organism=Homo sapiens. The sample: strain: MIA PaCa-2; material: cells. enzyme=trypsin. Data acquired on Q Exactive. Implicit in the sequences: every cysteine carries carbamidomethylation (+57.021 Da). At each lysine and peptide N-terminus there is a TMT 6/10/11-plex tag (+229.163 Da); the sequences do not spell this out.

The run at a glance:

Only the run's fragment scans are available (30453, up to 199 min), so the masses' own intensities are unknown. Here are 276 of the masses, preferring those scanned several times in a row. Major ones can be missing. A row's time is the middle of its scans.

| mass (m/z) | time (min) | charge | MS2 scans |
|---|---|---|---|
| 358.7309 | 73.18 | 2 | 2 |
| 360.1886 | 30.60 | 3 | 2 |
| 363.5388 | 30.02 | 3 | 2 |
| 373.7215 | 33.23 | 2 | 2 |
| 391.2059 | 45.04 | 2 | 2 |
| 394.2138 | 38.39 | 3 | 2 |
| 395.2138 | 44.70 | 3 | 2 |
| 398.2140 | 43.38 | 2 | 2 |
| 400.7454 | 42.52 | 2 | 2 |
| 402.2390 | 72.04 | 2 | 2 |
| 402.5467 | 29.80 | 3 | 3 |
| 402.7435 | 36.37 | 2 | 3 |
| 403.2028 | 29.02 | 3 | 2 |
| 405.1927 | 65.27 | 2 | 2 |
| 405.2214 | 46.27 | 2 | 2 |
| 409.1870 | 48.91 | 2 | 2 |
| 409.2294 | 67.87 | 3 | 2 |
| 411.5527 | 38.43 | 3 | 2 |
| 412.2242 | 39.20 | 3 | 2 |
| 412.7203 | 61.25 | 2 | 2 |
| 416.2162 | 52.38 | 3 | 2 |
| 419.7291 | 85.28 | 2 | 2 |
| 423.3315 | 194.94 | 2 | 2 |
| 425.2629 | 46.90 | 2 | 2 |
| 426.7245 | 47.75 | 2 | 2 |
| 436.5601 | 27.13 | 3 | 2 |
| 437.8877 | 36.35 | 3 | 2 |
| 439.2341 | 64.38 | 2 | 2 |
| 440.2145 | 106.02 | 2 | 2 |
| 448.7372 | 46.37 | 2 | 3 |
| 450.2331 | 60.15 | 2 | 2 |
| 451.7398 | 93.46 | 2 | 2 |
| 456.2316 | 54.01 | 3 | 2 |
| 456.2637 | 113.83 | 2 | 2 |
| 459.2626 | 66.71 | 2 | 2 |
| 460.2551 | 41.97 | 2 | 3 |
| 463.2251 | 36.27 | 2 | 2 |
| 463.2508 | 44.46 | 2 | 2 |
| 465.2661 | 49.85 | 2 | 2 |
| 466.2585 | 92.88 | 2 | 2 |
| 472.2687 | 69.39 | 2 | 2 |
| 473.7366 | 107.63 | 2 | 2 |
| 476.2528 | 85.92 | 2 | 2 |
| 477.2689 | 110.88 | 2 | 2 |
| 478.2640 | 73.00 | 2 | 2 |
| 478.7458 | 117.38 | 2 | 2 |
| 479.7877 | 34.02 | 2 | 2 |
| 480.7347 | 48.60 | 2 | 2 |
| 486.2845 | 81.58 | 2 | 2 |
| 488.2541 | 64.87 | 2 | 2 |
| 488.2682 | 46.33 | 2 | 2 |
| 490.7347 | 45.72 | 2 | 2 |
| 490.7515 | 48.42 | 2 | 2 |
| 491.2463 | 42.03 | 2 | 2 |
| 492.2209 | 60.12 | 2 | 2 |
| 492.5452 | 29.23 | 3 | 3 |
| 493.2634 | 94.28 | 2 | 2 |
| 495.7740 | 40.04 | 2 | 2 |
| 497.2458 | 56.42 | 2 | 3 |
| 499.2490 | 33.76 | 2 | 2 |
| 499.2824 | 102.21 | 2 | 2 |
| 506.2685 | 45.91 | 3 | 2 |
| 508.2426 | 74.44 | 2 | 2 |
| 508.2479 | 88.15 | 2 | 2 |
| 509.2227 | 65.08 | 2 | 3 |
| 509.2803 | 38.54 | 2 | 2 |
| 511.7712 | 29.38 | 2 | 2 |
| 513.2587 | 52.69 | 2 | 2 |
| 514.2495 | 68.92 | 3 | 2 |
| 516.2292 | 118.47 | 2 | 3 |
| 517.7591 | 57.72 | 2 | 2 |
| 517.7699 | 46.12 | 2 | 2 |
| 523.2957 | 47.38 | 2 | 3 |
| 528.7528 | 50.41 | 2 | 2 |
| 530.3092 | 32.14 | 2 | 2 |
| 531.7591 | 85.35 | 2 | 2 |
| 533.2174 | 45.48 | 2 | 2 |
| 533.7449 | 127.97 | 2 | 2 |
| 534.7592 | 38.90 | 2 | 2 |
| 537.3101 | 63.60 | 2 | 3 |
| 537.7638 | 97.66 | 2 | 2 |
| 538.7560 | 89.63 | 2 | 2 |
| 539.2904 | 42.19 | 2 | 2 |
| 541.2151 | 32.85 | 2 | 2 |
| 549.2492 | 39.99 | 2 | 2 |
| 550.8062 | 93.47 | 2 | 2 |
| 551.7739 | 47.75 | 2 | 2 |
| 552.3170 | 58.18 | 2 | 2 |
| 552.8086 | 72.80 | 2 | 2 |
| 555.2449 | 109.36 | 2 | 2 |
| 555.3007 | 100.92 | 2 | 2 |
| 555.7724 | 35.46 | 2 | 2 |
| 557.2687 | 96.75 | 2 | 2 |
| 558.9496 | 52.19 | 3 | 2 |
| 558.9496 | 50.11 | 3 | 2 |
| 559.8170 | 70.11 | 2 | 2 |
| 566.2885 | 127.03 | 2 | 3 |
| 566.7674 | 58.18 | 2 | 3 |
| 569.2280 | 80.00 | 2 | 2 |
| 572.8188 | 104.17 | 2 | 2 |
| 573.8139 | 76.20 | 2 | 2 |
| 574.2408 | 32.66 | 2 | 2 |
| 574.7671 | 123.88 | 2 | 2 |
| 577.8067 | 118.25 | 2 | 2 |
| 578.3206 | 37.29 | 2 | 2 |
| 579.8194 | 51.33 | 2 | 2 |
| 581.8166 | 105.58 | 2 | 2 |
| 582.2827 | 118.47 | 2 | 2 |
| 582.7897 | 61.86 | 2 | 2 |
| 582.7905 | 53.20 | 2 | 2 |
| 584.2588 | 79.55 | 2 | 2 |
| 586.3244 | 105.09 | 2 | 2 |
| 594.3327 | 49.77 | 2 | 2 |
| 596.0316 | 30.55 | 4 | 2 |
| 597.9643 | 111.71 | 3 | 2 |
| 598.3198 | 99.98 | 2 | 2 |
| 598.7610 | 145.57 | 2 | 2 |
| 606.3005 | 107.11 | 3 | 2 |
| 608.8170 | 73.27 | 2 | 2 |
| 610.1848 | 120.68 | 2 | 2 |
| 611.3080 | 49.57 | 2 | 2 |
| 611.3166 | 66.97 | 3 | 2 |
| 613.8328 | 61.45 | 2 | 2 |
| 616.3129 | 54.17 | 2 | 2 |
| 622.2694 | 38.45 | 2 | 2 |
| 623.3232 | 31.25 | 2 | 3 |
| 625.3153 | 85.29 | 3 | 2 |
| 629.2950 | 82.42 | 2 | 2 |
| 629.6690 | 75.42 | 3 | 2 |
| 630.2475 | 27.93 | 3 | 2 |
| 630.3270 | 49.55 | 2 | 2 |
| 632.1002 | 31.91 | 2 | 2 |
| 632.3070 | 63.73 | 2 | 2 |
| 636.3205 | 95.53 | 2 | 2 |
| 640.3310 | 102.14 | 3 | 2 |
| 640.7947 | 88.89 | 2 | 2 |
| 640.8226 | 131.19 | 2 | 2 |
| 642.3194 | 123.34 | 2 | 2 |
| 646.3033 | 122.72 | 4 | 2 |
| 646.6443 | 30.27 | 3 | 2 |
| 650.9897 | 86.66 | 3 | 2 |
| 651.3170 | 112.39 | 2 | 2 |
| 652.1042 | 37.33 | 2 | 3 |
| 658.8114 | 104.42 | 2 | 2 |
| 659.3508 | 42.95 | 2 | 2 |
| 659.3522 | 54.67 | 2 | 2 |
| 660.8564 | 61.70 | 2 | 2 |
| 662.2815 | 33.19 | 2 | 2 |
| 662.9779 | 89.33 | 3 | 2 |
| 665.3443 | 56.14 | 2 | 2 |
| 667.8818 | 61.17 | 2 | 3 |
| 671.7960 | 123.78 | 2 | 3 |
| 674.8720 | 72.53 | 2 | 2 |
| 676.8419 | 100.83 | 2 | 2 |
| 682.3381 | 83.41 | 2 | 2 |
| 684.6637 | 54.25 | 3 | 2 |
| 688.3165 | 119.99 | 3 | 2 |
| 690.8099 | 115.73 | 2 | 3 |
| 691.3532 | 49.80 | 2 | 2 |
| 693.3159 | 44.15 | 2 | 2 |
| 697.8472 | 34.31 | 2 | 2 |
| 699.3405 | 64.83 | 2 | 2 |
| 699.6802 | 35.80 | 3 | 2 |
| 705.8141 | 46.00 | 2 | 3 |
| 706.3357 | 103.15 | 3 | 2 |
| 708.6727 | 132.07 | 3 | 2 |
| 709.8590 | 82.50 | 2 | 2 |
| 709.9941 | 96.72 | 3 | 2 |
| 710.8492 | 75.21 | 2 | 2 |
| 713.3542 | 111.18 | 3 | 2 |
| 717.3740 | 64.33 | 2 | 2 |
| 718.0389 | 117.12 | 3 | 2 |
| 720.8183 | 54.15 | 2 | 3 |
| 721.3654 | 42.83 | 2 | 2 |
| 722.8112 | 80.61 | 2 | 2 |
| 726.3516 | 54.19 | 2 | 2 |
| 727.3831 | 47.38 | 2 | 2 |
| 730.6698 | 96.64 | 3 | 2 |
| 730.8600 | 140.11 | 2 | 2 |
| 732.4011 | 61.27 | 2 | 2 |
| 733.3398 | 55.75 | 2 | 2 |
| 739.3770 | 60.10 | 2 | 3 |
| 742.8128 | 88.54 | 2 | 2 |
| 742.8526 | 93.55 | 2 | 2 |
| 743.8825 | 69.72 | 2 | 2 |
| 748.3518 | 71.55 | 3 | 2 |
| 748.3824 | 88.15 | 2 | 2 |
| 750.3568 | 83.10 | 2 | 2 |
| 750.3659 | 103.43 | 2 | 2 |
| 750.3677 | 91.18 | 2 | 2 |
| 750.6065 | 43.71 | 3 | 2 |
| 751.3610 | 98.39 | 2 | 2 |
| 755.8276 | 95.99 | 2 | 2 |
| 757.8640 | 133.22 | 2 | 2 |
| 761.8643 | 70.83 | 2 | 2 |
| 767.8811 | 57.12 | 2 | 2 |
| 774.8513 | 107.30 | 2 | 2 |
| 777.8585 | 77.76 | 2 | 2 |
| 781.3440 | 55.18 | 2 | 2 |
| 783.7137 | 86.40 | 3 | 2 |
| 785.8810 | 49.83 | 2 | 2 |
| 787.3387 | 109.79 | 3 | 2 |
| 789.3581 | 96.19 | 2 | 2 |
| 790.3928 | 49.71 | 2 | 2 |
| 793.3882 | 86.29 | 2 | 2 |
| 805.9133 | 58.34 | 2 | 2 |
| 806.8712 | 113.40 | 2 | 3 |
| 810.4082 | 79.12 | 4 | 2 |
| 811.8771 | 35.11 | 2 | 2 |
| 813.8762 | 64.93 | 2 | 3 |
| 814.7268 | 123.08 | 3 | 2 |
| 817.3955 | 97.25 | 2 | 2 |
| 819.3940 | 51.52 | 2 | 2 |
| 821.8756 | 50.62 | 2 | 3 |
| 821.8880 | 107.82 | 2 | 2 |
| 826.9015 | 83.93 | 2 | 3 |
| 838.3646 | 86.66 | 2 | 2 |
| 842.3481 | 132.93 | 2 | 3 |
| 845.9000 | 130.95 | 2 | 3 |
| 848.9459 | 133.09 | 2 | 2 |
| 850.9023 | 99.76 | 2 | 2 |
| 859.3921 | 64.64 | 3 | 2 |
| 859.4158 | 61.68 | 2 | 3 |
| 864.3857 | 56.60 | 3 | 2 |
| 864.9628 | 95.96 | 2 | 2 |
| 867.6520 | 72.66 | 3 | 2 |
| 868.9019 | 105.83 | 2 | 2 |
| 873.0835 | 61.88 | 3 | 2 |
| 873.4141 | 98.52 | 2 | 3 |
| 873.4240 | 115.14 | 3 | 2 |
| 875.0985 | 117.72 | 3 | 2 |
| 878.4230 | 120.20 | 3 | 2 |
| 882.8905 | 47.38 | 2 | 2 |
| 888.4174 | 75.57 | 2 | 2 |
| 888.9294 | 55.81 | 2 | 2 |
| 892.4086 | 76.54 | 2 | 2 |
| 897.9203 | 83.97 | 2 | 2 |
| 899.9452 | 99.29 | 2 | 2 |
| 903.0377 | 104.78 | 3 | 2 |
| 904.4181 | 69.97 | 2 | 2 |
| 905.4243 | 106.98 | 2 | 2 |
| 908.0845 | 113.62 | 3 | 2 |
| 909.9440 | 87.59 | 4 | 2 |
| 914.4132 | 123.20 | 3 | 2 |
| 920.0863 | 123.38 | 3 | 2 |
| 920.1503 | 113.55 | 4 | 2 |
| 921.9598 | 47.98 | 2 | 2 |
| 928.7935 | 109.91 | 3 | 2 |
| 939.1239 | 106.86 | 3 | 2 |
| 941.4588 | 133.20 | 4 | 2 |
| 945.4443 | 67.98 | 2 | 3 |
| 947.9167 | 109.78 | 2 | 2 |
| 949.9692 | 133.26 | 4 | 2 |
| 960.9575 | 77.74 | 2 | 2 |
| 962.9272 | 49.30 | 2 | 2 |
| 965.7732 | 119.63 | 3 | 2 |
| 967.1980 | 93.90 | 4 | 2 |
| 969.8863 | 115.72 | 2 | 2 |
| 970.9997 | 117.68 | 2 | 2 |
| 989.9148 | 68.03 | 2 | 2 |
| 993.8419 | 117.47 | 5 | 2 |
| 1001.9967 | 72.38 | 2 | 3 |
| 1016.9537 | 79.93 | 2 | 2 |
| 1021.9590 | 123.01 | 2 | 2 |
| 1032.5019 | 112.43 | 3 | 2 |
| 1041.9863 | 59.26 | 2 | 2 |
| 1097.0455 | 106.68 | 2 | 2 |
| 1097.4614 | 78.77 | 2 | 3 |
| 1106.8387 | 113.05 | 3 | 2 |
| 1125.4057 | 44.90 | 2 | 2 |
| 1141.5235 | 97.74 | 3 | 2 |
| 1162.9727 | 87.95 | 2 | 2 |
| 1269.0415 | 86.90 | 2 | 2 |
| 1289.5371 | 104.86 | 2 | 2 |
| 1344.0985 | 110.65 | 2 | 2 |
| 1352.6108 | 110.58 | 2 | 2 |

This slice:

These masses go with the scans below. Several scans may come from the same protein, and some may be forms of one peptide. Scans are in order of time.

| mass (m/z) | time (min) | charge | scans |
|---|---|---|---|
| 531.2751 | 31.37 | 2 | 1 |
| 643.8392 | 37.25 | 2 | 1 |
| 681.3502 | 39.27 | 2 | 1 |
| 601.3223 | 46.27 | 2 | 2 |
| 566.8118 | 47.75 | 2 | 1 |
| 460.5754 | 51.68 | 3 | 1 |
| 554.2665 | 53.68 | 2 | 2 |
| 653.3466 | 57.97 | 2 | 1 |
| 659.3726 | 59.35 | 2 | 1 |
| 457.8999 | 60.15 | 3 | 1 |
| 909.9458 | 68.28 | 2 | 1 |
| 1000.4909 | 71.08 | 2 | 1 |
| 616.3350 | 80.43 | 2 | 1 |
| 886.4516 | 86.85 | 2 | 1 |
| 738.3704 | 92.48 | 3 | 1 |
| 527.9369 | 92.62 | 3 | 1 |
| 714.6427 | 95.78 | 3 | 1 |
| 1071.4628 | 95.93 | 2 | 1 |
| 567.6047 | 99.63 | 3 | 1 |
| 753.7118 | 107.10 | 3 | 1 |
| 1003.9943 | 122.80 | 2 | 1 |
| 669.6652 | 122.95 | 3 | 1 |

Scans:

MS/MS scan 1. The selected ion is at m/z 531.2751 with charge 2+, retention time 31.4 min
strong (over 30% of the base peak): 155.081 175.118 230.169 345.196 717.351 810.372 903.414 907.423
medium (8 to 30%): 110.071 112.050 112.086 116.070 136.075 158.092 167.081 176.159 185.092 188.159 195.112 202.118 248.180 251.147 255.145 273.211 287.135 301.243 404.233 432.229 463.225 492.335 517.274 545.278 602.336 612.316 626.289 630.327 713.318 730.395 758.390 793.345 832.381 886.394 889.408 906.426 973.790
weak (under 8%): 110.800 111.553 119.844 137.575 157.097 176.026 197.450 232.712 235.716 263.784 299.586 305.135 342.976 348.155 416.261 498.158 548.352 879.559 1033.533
Explained peaks: 175.12 = y1 | 717.35 = y6 | 345.20 = b1 | 432.23 = b2 | 630.33 = b4 | 758.39 = b5 | 158.09 = y1-NH3 | 287.14 = y2-NH3 | 612.32 = b4-H2O | 404.23 = a2 | 602.34 = a4 | 730.40 = a5 | 112.09 = immonium R-NH3 | 230.17 = whole tag
Putative IDs:
* DSPTQER | very strong, 98%

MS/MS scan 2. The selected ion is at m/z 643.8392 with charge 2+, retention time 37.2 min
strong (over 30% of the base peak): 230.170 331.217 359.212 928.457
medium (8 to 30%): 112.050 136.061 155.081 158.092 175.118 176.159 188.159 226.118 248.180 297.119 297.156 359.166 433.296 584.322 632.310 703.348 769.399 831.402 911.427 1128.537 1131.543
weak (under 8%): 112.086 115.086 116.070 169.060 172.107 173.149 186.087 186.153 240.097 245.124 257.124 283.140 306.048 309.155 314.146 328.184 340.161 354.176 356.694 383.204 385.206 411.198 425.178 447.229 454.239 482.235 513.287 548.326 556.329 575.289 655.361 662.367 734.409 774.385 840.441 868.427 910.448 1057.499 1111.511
Explained peaks: 175.12 = y1 | 447.23 = y5 | 575.29 = y7 | 632.31 = y8 | 703.35 = y9 | 774.39 = y10 | 831.40 = y11 | 928.46 = y12 | 359.21 = b1 | 513.29 = b3 | 584.32 = b4 | 655.36 = b5 | 769.40 = b7 | 840.44 = b8 | 158.09 = y1-NH3 | 245.12 = y2-NH3 | 359.17 = y4-NH3 | 910.45 = y12-H2O | 911.43 = y12-NH3 | 331.22 = a1 | 556.33 = a4 | 155.08 = internal PG | 186.09 = internal AGG | 226.12 = internal PGA | 257.12 = internal GAAG | 297.16 = internal PGAA | 354.18 = internal PGAAG | 411.20 = internal PGAAGG | 112.09 = immonium R-NH3 | 230.17 = whole tag
Putative IDs:
* EPGAAGGAAGGSR | very strong, 99%

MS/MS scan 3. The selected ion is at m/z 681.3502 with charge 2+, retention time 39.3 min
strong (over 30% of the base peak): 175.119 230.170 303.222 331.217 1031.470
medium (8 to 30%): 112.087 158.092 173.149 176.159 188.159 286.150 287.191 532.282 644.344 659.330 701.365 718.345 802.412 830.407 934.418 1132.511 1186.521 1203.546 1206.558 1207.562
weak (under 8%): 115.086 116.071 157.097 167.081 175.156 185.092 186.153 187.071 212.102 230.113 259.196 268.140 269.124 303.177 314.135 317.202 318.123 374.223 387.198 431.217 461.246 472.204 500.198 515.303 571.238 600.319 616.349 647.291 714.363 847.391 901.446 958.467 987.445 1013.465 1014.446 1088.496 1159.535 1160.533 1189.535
Explained peaks: 175.12 = y1 | 303.18 = y2 | 461.25 = y4 | 532.28 = y5 | 718.35 = y7 | 847.39 = y8 | 934.42 = y9 | 1031.47 = y10 | 331.22 = b1 | 515.30 = b3 | 644.34 = b4 | 701.37 = b5 | 830.41 = b6 | 901.45 = b7 | 958.47 = b8 | 158.09 = y1-NH3 | 286.15 = y2-NH3 | 387.20 = y3-NH3 | 1013.47 = y10-H2O | 1014.45 = y10-NH3 | 303.22 = a1 | 616.35 = a4 | 802.41 = a6 | 157.10 = internal PS-CO | 167.08 = internal PS-H2O | 185.09 = internal PS | 187.07 = internal EG | 212.10 = internal TQ-H2O | 230.11 = internal TQ | 314.14 = internal PSE | 500.20 = internal PSEGE | 571.24 = internal PSEGEA | 112.09 = immonium R-NH3 | 230.17 = whole tag
Putative IDs:
* TPSEGEAGTQR | strong, 90%

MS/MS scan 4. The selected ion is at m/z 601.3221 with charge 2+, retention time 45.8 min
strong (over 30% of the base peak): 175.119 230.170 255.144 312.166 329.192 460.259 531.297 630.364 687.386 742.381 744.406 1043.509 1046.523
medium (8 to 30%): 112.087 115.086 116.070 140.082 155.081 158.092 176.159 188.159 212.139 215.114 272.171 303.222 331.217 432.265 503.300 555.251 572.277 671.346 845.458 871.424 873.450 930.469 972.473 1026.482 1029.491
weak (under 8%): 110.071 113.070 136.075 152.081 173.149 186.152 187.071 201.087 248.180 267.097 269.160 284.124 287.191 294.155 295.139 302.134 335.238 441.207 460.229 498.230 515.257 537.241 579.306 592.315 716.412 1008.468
Explained peaks: 175.12 = y1 | 272.17 = y2 | 329.19 = y3 | 515.26 = y5 | 572.28 = y6 | 671.35 = y7 | 742.38 = y8 | 871.42 = y9 | 331.22 = b1 | 460.26 = b2 | 531.30 = b3 | 630.36 = b4 | 687.39 = b5 | 744.41 = b6 | 873.45 = b7 | 930.47 = b8 | 158.09 = y1-NH3 | 255.14 = y2-NH3 | 312.17 = y3-NH3 | 441.21 = y4-NH3 | 498.23 = y5-NH3 | 555.25 = y6-NH3 | 303.22 = a1 | 432.27 = a2 | 503.30 = a3 | 716.41 = a6 | 845.46 = a7 | 592.32 = precursor-H2O++ | 155.08 = internal GP | 187.07 = internal GE | 201.09 = internal EA | 284.12 = internal EGP | 112.09 = immonium R-NH3 | 230.17 = whole tag
Putative IDs:
* TEAVGGEGPR | very strong, 99%

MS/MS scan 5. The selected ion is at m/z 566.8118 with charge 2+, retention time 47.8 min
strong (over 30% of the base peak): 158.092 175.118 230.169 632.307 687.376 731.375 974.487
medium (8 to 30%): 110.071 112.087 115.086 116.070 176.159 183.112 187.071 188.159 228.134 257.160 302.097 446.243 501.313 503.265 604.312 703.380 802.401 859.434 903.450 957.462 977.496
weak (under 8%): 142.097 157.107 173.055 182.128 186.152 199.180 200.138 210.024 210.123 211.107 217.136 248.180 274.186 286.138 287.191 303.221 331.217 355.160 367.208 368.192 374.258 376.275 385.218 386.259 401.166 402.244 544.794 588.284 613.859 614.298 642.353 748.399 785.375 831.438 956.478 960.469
Explained peaks: 175.12 = y1 | 274.19 = y2 | 402.24 = y3 | 501.31 = y4 | 687.38 = y6 | 802.40 = y7 | 331.22 = b1 | 446.24 = b2 | 503.27 = b3 | 632.31 = b4 | 731.38 = b5 | 859.43 = b6 | 157.11 = y1-H2O | 158.09 = y1-NH3 | 257.16 = y2-NH3 | 385.22 = y3-NH3 | 785.38 = y7-NH3 | 614.30 = b4-H2O | 303.22 = a1 | 604.31 = a4 | 703.38 = a5 | 831.44 = a6 | 173.06 = internal DG | 187.07 = internal GE | 200.14 = internal VQ-CO | 228.13 = internal VQ | 286.14 = internal GEV | 302.10 = internal DGE | 401.17 = internal DGEV | 112.09 = immonium R-NH3 | 230.17 = whole tag
Putative IDs:
* TDGEVQVR | very strong, 99%

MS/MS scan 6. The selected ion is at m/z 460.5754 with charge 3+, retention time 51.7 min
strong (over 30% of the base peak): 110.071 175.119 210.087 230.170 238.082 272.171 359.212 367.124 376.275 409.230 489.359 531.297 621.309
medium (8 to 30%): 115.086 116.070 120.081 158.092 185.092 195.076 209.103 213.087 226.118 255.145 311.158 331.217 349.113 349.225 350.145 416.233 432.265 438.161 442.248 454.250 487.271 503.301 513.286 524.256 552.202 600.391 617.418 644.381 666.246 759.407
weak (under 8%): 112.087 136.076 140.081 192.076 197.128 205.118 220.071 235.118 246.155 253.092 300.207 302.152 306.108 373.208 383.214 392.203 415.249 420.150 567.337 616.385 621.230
Explained peaks: 175.12 = y1 | 272.17 = y2 | 409.23 = y3 | 205.12 = y3++ | 524.26 = y4 | 621.31 = y5 | 311.16 = y5++ | 359.21 = b1 | 531.30 = b3 | 644.38 = b4 | 759.41 = b5 | 158.09 = y1-NH3 | 255.15 = y2-NH3 | 392.20 = y3-NH3 | 302.15 = y5-H2O++ | 442.25 = b2-H2O | 513.29 = b3-H2O | 331.22 = a1 | 432.27 = a2 | 503.30 = a3 | 616.39 = a4 | 185.09 = internal DP-CO | 213.09 = internal DP | 235.12 = internal HP | 253.09 = internal DH | 350.15 = internal PDH | 110.07 = immonium H | 112.09 = immonium R-NH3 | 230.17 = whole tag
Putative IDs:
* ETALDPDHPR | very strong, 99%

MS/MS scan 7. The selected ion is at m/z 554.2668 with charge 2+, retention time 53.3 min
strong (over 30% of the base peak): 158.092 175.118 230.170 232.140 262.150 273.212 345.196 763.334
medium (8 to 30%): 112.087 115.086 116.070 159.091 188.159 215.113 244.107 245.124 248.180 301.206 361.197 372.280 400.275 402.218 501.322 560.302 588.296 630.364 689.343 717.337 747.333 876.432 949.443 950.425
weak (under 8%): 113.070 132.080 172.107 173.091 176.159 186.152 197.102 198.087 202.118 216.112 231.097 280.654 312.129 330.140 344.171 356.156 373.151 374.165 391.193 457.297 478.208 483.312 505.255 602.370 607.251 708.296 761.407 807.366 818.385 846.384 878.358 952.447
Explained peaks: 175.12 = y1 | 262.15 = y2 | 391.19 = y3 | 763.33 = y6 | 345.20 = b1 | 402.22 = b2 | 588.30 = b3 | 717.34 = b4 | 846.38 = b5 | 158.09 = y1-NH3 | 245.12 = y2-NH3 | 374.17 = y3-NH3 | 560.30 = a3 | 689.34 = a4 | 818.39 = a5 | 373.15 = internal GWE | 112.09 = immonium R-NH3 | 159.09 = immonium W | 230.17 = whole tag
Putative IDs:
* N[Deamidated]GWEESR | very strong, 99%

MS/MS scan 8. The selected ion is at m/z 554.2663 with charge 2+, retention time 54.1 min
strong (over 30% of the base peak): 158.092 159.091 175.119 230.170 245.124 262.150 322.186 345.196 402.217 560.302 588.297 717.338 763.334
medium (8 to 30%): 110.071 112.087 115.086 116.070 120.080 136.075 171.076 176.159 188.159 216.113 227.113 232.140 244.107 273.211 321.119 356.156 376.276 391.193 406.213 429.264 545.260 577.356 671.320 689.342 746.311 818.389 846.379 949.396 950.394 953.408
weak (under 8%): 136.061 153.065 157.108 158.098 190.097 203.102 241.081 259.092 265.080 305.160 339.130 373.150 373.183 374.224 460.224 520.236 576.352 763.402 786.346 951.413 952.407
The same precursor as scan 7. Shared peaks include scan 7's b2, b3, b4, b5, y1, y2, y3 and y6.
Explained peaks: 175.12 = y1 | 262.15 = y2 | 391.19 = y3 | 520.24 = y4 | 763.33 = y6 | 345.20 = b1 | 402.22 = b2 | 588.30 = b3 | 717.34 = b4 | 846.38 = b5 | 157.11 = y1-H2O | 158.09 = y1-NH3 | 245.12 = y2-NH3 | 373.18 = y3-H2O | 746.31 = y6-NH3 | 374.22 = a2 | 560.30 = a3 | 689.34 = a4 | 818.39 = a5 | 545.26 = precursor-H2O++ | 216.11 = internal GW-CO | 241.08 = internal EE-H2O | 244.11 = internal GW | 259.09 = internal EE | 373.15 = internal GWE | 112.09 = immonium R-NH3 | 159.09 = immonium W | 230.17 = whole tag
Putative IDs:
* N[Deamidated]GWEESR | very strong, 99%

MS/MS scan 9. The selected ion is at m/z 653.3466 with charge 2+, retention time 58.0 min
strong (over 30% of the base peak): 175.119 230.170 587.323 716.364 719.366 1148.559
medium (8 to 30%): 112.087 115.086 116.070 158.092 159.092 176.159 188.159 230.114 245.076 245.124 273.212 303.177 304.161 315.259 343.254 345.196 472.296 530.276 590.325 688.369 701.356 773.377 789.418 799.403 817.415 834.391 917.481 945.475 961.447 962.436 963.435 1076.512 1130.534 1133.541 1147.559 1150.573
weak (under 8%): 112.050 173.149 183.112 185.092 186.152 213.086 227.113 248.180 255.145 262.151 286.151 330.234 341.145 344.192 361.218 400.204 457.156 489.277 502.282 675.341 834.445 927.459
Explained peaks: 175.12 = y1 | 262.15 = y2 | 361.22 = y3 | 489.28 = y4 | 590.33 = y5 | 719.37 = y6 | 834.39 = y7 | 963.44 = y8 | 343.25 = b1 | 472.30 = b2 | 587.32 = b3 | 716.36 = b4 | 817.42 = b5 | 945.48 = b6 | 158.09 = y1-NH3 | 245.12 = y2-NH3 | 344.19 = y3-NH3 | 701.36 = y6-H2O | 799.40 = b5-H2O | 927.46 = b6-H2O | 315.26 = a1 | 688.37 = a4 | 789.42 = a5 | 917.48 = a6 | 230.11 = internal TQ | 245.08 = internal ED | 112.09 = immonium R-NH3 | 230.17 = whole tag
Putative IDs:
* IEDETQVSR | very strong, 99%

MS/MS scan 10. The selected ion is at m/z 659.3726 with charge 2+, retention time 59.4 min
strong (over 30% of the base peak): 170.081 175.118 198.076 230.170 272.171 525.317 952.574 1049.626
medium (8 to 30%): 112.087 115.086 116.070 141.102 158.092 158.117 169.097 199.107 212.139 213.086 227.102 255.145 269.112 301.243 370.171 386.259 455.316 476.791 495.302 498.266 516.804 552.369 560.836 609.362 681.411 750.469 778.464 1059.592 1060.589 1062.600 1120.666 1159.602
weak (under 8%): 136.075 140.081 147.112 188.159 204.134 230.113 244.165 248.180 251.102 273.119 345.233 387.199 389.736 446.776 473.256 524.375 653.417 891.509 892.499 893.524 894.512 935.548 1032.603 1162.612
Explained peaks: no assignments
Putative IDs: unidentified

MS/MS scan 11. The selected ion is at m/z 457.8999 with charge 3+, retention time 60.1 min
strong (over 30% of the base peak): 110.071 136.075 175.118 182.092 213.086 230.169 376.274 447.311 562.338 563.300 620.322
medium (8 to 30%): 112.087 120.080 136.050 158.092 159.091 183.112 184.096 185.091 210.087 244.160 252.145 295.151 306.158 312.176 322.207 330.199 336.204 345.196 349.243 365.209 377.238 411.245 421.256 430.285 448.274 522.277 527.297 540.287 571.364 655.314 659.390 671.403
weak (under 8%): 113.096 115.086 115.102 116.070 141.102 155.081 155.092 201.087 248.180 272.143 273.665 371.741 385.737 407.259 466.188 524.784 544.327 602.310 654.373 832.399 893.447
Explained peaks: 175.12 = y1 | 312.18 = y2 | 411.25 = y3 | 540.29 = y4 | 655.31 = y5 | 377.24 = b1 | 448.27 = b2 | 563.30 = b3 | 620.32 = b4 | 832.40 = b6 | 158.09 = y1-NH3 | 295.15 = y2-NH3 | 522.28 = y4-H2O | 602.31 = b4-H2O | 349.24 = a1 | 110.07 = immonium H | 112.09 = immonium R-NH3 | 120.08 = immonium F | 230.17 = whole tag
Putative IDs:
* FADGPDEVHR | very strong, 99%

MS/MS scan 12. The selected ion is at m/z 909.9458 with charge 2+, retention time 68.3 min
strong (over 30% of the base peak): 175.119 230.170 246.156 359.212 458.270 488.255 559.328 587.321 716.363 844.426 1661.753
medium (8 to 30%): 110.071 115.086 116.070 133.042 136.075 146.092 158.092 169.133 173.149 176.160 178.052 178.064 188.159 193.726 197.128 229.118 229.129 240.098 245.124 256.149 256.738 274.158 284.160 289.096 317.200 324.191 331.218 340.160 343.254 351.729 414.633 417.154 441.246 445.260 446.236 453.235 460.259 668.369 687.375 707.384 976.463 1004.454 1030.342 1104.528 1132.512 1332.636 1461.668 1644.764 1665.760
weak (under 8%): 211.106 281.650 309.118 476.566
Explained peaks: 175.12 = y1 | 246.16 = y2 | 446.24 = y4 | 559.33 = y5 | 687.38 = y6 | 359.21 = b1 | 488.26 = b2 | 587.32 = b3 | 716.36 = b4 | 844.43 = b5 | 1004.45 = b6 | 1132.51 = b7 | 1644.76 = b12 | 158.09 = y1-NH3 | 229.13 = y2-NH3 | 331.22 = a1 | 460.26 = a2 | 976.46 = a6 | 211.11 = internal EV-H2O | 229.12 = internal EV | 289.10 = internal QC | 417.15 = internal QCQ | 441.25 = internal QQLA | 133.04 = immonium C(cam) | 230.17 = whole tag
Putative IDs:
* EEVEQCQQLAEAR | very strong, 99%

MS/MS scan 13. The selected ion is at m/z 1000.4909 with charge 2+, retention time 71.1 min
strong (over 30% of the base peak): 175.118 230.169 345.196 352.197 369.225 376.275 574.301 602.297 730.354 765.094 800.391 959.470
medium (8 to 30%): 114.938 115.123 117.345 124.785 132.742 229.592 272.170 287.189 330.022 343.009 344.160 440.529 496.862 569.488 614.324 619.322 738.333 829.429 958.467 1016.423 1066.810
Explained peaks: 175.12 = y1 | 272.17 = y2 | 369.23 = y3 | 614.32 = y6 | 800.39 = y8 | 345.20 = b1 | 602.30 = b3 | 730.35 = b4 | 829.43 = b5 | 958.47 = b6 | 352.20 = y3-NH3 | 574.30 = a3 | 230.17 = whole tag
Putative IDs:
* DQEQVELEGESSAPPR | very strong, 99%

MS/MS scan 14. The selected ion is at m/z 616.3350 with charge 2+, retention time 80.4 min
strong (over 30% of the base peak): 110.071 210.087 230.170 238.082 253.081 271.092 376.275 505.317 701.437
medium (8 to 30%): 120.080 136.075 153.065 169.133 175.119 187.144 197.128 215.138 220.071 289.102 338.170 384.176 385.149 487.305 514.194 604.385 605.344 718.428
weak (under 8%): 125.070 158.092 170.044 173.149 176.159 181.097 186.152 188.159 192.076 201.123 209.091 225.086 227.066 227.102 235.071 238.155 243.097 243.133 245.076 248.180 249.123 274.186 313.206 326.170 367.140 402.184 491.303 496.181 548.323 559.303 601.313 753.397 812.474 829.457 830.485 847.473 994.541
Explained peaks: no assignments
Putative IDs: none found

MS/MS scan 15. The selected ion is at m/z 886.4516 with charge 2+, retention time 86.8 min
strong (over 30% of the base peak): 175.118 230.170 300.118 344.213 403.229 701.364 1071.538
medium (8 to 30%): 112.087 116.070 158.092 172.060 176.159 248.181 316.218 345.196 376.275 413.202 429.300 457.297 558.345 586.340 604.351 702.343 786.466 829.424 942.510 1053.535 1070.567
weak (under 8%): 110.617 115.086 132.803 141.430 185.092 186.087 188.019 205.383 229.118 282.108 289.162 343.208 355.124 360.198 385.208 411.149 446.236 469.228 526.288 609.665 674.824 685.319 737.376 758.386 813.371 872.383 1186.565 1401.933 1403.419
Explained peaks: 175.12 = y1 | 403.23 = y3 | 702.34 = y6 | 1071.54 = y10 | 1186.57 = y11 | 344.21 = b1 | 457.30 = b2 | 586.34 = b3 | 701.36 = b4 | 758.39 = b5 | 829.42 = b6 | 942.51 = b7 | 1070.57 = b8 | 158.09 = y1-NH3 | 685.32 = y6-NH3 | 813.37 = y7-NH3 | 1053.54 = b8-NH3 | 316.22 = a1 | 429.30 = a2 | 558.35 = a3 | 185.09 = internal PS | 229.12 = internal DL | 282.11 = internal PSD-H2O | 300.12 = internal PSD | 413.20 = internal PSDL | 112.09 = immonium R-NH3 | 230.17 = whole tag
Putative IDs:
* NLEN[Deamidated]GALQPSDLDR | very strong, 99%

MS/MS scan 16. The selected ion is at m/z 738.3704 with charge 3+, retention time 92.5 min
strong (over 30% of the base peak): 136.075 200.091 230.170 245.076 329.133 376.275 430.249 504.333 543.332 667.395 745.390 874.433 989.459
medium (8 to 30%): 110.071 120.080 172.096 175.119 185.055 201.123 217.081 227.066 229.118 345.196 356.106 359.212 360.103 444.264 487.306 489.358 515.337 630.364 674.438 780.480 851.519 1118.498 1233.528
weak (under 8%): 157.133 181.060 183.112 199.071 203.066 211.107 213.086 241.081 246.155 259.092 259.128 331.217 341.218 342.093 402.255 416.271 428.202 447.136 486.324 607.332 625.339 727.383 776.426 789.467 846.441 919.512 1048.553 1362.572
Explained peaks: 376.28 = y1 | 504.33 = y2 | 667.40 = y3 | 780.48 = y4 | 851.52 = y5 | 359.21 = b1 | 430.25 = b2 | 543.33 = b3 | 630.36 = b4 | 745.39 = b5 | 874.43 = b6 | 989.46 = b7 | 1118.50 = b8 | 1233.53 = b9 | 1362.57 = b10 | 486.32 = y2-H2O | 487.31 = y2-NH3 | 727.38 = b5-H2O | 331.22 = a1 | 402.26 = a2 | 515.34 = a3 | 846.44 = a6 | 183.11 = internal IS-H2O | 185.06 = internal SD-H2O | 201.12 = internal IS | 203.07 = internal SD | 217.08 = internal DE-CO | 227.07 = internal DE-H2O | 245.08 = internal DE | 342.09 = internal DED-H2O | 360.10 = internal DED | 447.14 = internal SDED | 136.08 = immonium Y | 230.17 = whole tag
Putative IDs:
* EAISDEDEDEALYQK | very strong, 99%

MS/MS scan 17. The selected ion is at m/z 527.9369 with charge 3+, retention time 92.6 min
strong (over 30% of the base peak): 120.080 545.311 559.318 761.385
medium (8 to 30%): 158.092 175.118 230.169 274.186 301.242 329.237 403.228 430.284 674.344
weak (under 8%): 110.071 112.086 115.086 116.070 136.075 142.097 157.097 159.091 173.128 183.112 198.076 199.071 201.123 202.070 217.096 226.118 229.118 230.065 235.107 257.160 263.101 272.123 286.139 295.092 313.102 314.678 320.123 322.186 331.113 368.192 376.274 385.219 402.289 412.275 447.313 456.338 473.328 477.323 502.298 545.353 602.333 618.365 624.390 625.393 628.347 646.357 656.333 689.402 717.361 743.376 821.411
Explained peaks: 175.12 = y1 | 274.19 = y2 | 403.23 = y3 | 502.30 = y4 | 559.32 = y5 | 674.34 = y6 | 821.41 = y7 | 329.24 = b1 | 430.28 = b2 | 545.31 = b3 | 646.36 = b4 | 761.39 = b5 | 158.09 = y1-NH3 | 257.16 = y2-NH3 | 385.22 = y3-H2O | 656.33 = y6-H2O | 412.28 = b2-H2O | 628.35 = b4-H2O | 743.38 = b5-H2O | 301.24 = a1 | 402.29 = a2 | 618.37 = a4 | 157.10 = internal GV | 201.12 = internal VE-CO | 229.12 = internal VE | 235.11 = internal DF-CO | 263.10 = internal DF | 272.12 = internal DGV | 286.14 = internal GVE | 320.12 = internal FDG | 112.09 = immonium R-NH3 | 120.08 = immonium F | 230.17 = whole tag
Putative IDs:
* VTDTDFDGVEVR | very strong, 99%

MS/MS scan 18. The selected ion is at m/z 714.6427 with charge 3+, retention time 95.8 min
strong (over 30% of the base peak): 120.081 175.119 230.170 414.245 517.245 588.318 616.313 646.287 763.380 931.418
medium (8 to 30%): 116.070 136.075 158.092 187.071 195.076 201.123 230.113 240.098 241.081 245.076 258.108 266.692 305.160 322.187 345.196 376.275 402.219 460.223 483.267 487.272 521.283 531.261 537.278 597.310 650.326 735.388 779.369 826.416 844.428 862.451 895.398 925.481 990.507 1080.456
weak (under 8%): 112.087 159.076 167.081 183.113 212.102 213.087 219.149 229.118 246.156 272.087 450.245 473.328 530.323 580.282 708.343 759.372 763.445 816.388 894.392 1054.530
Explained peaks: 175.12 = y1 | 322.19 = y2 | 450.25 = y3 | 521.28 = y4 | 650.33 = y5 | 779.37 = y6 | 894.39 = y7 | 1080.46 = y9 | 402.22 = b2 | 531.26 = b3 | 646.29 = b4 | 759.37 = b5 | 816.39 = b6 | 931.42 = b7 | 158.09 = y1-NH3 | 305.16 = y2-NH3 | 112.09 = immonium R-NH3 | 120.08 = immonium F | 230.17 = whole tag
Putative IDs:
* GDEDLGDMGEDEEAQFR | very strong, 99%

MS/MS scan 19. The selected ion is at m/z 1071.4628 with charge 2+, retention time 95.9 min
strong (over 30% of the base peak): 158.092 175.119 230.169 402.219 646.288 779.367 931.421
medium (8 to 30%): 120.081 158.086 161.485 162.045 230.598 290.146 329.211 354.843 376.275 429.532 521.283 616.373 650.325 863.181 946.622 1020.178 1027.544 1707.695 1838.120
Same neutral mass as scan 18, at another charge and at about the same time. The peaks in common include that scan's b2, b4, b7, y1, y4, y5 and y6.
Explained peaks: 175.12 = y1 | 521.28 = y4 | 650.33 = y5 | 779.37 = y6 | 402.22 = b2 | 646.29 = b4 | 931.42 = b7 | 158.09 = y1-NH3 | 120.08 = immonium F | 230.17 = whole tag
Putative IDs:
* GDEDLGDMGEDEEAQFR | strong, 90%

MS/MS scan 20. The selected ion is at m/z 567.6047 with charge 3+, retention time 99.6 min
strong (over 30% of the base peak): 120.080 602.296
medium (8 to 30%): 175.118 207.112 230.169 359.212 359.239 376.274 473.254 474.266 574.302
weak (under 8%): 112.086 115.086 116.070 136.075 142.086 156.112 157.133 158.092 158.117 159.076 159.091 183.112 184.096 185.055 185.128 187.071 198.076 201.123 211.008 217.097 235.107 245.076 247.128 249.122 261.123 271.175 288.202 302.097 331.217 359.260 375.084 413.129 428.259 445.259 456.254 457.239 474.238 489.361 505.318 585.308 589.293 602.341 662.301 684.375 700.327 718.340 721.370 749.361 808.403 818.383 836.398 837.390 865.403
Explained peaks: no assignments
Putative IDs: not identified

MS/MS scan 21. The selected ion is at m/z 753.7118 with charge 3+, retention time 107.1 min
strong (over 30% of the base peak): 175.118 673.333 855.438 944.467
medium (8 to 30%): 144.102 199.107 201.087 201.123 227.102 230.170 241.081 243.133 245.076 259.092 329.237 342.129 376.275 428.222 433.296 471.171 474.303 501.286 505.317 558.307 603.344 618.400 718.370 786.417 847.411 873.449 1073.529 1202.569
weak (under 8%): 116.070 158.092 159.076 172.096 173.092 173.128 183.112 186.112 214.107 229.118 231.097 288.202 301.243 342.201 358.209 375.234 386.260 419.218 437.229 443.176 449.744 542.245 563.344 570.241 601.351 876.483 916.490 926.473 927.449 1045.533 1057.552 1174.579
Explained peaks: 175.12 = y1 | 288.20 = y2 | 375.23 = y3 | 474.30 = y4 | 603.34 = y5 | 718.37 = y6 | 847.41 = y7 | 944.47 = y8 | 1057.55 = y9 | 329.24 = b1 | 386.26 = b2 | 501.29 = b3 | 558.31 = b4 | 673.33 = b5 | 786.42 = b6 | 873.45 = b7 | 1073.53 = b9 | 1202.57 = b10 | 158.09 = y1-NH3 | 358.21 = y3-NH3 | 855.44 = b7-H2O | 926.47 = b8-H2O | 301.24 = a1 | 1045.53 = a9 | 1174.58 = a10 | 159.08 = internal SA | 173.09 = internal AE-CO | 173.13 = internal LS-CO | 183.11 = internal LS-H2O | 199.11 = internal PE-CO | 201.09 = internal AE | 201.12 = internal LS | 227.10 = internal PE | 229.12 = internal DL | 231.10 = internal EE-CO | 241.08 = internal EE-H2O | 243.13 = internal EI | 245.08 = internal EN[Deamidated] | 259.09 = internal EE | 342.13 = internal PEN[Deamidated] | 471.17 = internal PEN[Deamidated]E | 570.24 = internal PEN[Deamidated]EV | 230.17 = whole tag
Putative IDs:
* VGDGDLSAEEIPEN[Deamidated]EVSLR | very strong, 99%

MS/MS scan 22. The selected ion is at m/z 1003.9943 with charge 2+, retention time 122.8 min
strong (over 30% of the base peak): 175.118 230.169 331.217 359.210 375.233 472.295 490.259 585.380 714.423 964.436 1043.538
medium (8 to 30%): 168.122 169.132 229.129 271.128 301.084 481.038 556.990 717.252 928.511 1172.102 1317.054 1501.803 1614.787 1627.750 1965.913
Explained peaks: 175.12 = y1 | 375.23 = y3 | 490.26 = y4 | 964.44 = y8 | 359.21 = b1 | 472.30 = b2 | 585.38 = b3 | 714.42 = b4 | 928.51 = b6 | 1043.54 = b7 | 331.22 = a1 | 230.17 = whole tag
Putative IDs:
* ELIEVDDVMEDDSLR | very strong, 99%

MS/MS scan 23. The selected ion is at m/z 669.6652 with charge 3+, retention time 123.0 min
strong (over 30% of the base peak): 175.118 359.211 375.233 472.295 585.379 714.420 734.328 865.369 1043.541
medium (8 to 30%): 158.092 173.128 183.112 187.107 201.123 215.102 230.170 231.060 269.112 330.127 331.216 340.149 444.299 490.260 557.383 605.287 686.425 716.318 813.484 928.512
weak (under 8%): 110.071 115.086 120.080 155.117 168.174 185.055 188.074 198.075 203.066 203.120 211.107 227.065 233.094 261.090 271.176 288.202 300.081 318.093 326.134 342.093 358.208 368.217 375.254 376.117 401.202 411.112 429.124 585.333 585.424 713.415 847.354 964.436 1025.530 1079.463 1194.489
The same neutral mass as scan 22, at another charge and at about the same time. The peaks in common include scan 22's b3, b4, b6, b7, y1, y3, y4 and y8.
Explained peaks: 175.12 = y1 | 288.20 = y2 | 375.23 = y3 | 490.26 = y4 | 605.29 = y5 | 734.33 = y6 | 865.37 = y7 | 964.44 = y8 | 1079.46 = y9 | 1194.49 = y10 | 359.21 = b1 | 472.30 = b2 | 585.38 = b3 | 714.42 = b4 | 813.48 = b5 | 928.51 = b6 | 1043.54 = b7 | 158.09 = y1-NH3 | 271.18 = y2-NH3 | 358.21 = y3-NH3 | 716.32 = y6-H2O | 847.35 = y7-H2O | 1025.53 = b7-H2O | 331.22 = a1 | 444.30 = a2 | 557.38 = a3 | 686.43 = a4 | 173.13 = internal SL-CO | 183.11 = internal SL-H2O | 185.06 = internal DS-H2O | 187.11 = internal VD-CO | 201.12 = internal SL | 203.07 = internal DS | 215.10 = internal VD | 231.06 = internal DD | 233.09 = internal ME-CO | 261.09 = internal ME | 300.08 = internal DDS-H2O | 318.09 = internal DDS | 330.13 = internal VDD | 376.12 = internal MED | 230.17 = whole tag
Putative IDs:
* ELIEVDDVMEDDSLR | very strong, 99%

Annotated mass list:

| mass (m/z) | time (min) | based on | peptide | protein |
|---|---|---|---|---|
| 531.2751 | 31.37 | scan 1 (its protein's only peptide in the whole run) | DSPTQER | PPP2R5D (rests on one peptide) |
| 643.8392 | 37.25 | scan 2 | EPGAAGGAAGGSR | SPIRE1 |
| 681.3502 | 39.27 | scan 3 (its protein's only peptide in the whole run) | TPSEGEAGTQR | VARS2 (rests on one peptide) |
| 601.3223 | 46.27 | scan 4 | TEAVGGEGPR | SPIRE1 |
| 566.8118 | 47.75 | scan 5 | TDGEVQVR | TANGO6 |
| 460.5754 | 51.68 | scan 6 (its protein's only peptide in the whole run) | ETALDPDHPR | NPHP3 (rests on one peptide) |
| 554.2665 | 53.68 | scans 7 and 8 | N[Deamidated]GWEESR | RRP1B |
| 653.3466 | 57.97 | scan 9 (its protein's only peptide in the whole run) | IEDETQVSR | MED22 (rests on one peptide) |
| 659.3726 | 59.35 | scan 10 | unknown | - |
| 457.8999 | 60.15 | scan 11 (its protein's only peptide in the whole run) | FADGPDEVHR | ACAD10 (rests on one peptide) |
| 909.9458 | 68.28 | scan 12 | EEVEQCQQLAEAR | FYCO1 |
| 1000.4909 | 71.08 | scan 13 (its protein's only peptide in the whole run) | DQEQVELEGESSAPPR | DDA1 (rests on one peptide) |
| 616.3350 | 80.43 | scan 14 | unknown | - |
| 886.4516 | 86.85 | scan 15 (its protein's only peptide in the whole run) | NLEN[Deamidated]GALQPSDLDR | STK24 (or a close relative) (rests on one peptide) |
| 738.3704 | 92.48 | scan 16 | EAISDEDEDEALYQK | TANGO6 |
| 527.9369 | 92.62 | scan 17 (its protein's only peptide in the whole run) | VTDTDFDGVEVR | NCEH1 (rests on one peptide) |
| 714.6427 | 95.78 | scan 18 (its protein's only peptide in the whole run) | GDEDLGDMGEDEEAQFR | CRACR2A (rests on one peptide) |
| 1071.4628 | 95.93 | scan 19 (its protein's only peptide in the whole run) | GDEDLGDMGEDEEAQFR | CRACR2A (rests on one peptide) |
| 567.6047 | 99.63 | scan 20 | unknown | - |
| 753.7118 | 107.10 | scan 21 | VGDGDLSAEEIPEN[Deamidated]EVSLR | RRP1B |
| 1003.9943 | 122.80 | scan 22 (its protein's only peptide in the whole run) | ELIEVDDVMEDDSLR | GPN3 (rests on one peptide) |
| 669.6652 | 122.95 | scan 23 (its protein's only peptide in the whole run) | ELIEVDDVMEDDSLR | GPN3 (rests on one peptide) |

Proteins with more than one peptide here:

- Scans 2 and 4: 2 peptides of Protein spire homolog 1 (SPIRE1, Q08AE8). These scans cover residues 15-37 of its 756 residues.
- Scans 5 and 16: 2 peptides of Transport and Golgi organization protein 6 homolog (TANGO6, Q9C0B7). These scans cover residues 553-567 and 1009-1016 of its 1094 residues.
- Scans 7, 8 and 21: 2 peptides of Ribosomal RNA processing protein 1 homolog B (RRP1B, Q14684). These scans cover residues 135-141 and 239-257 of its 758 residues.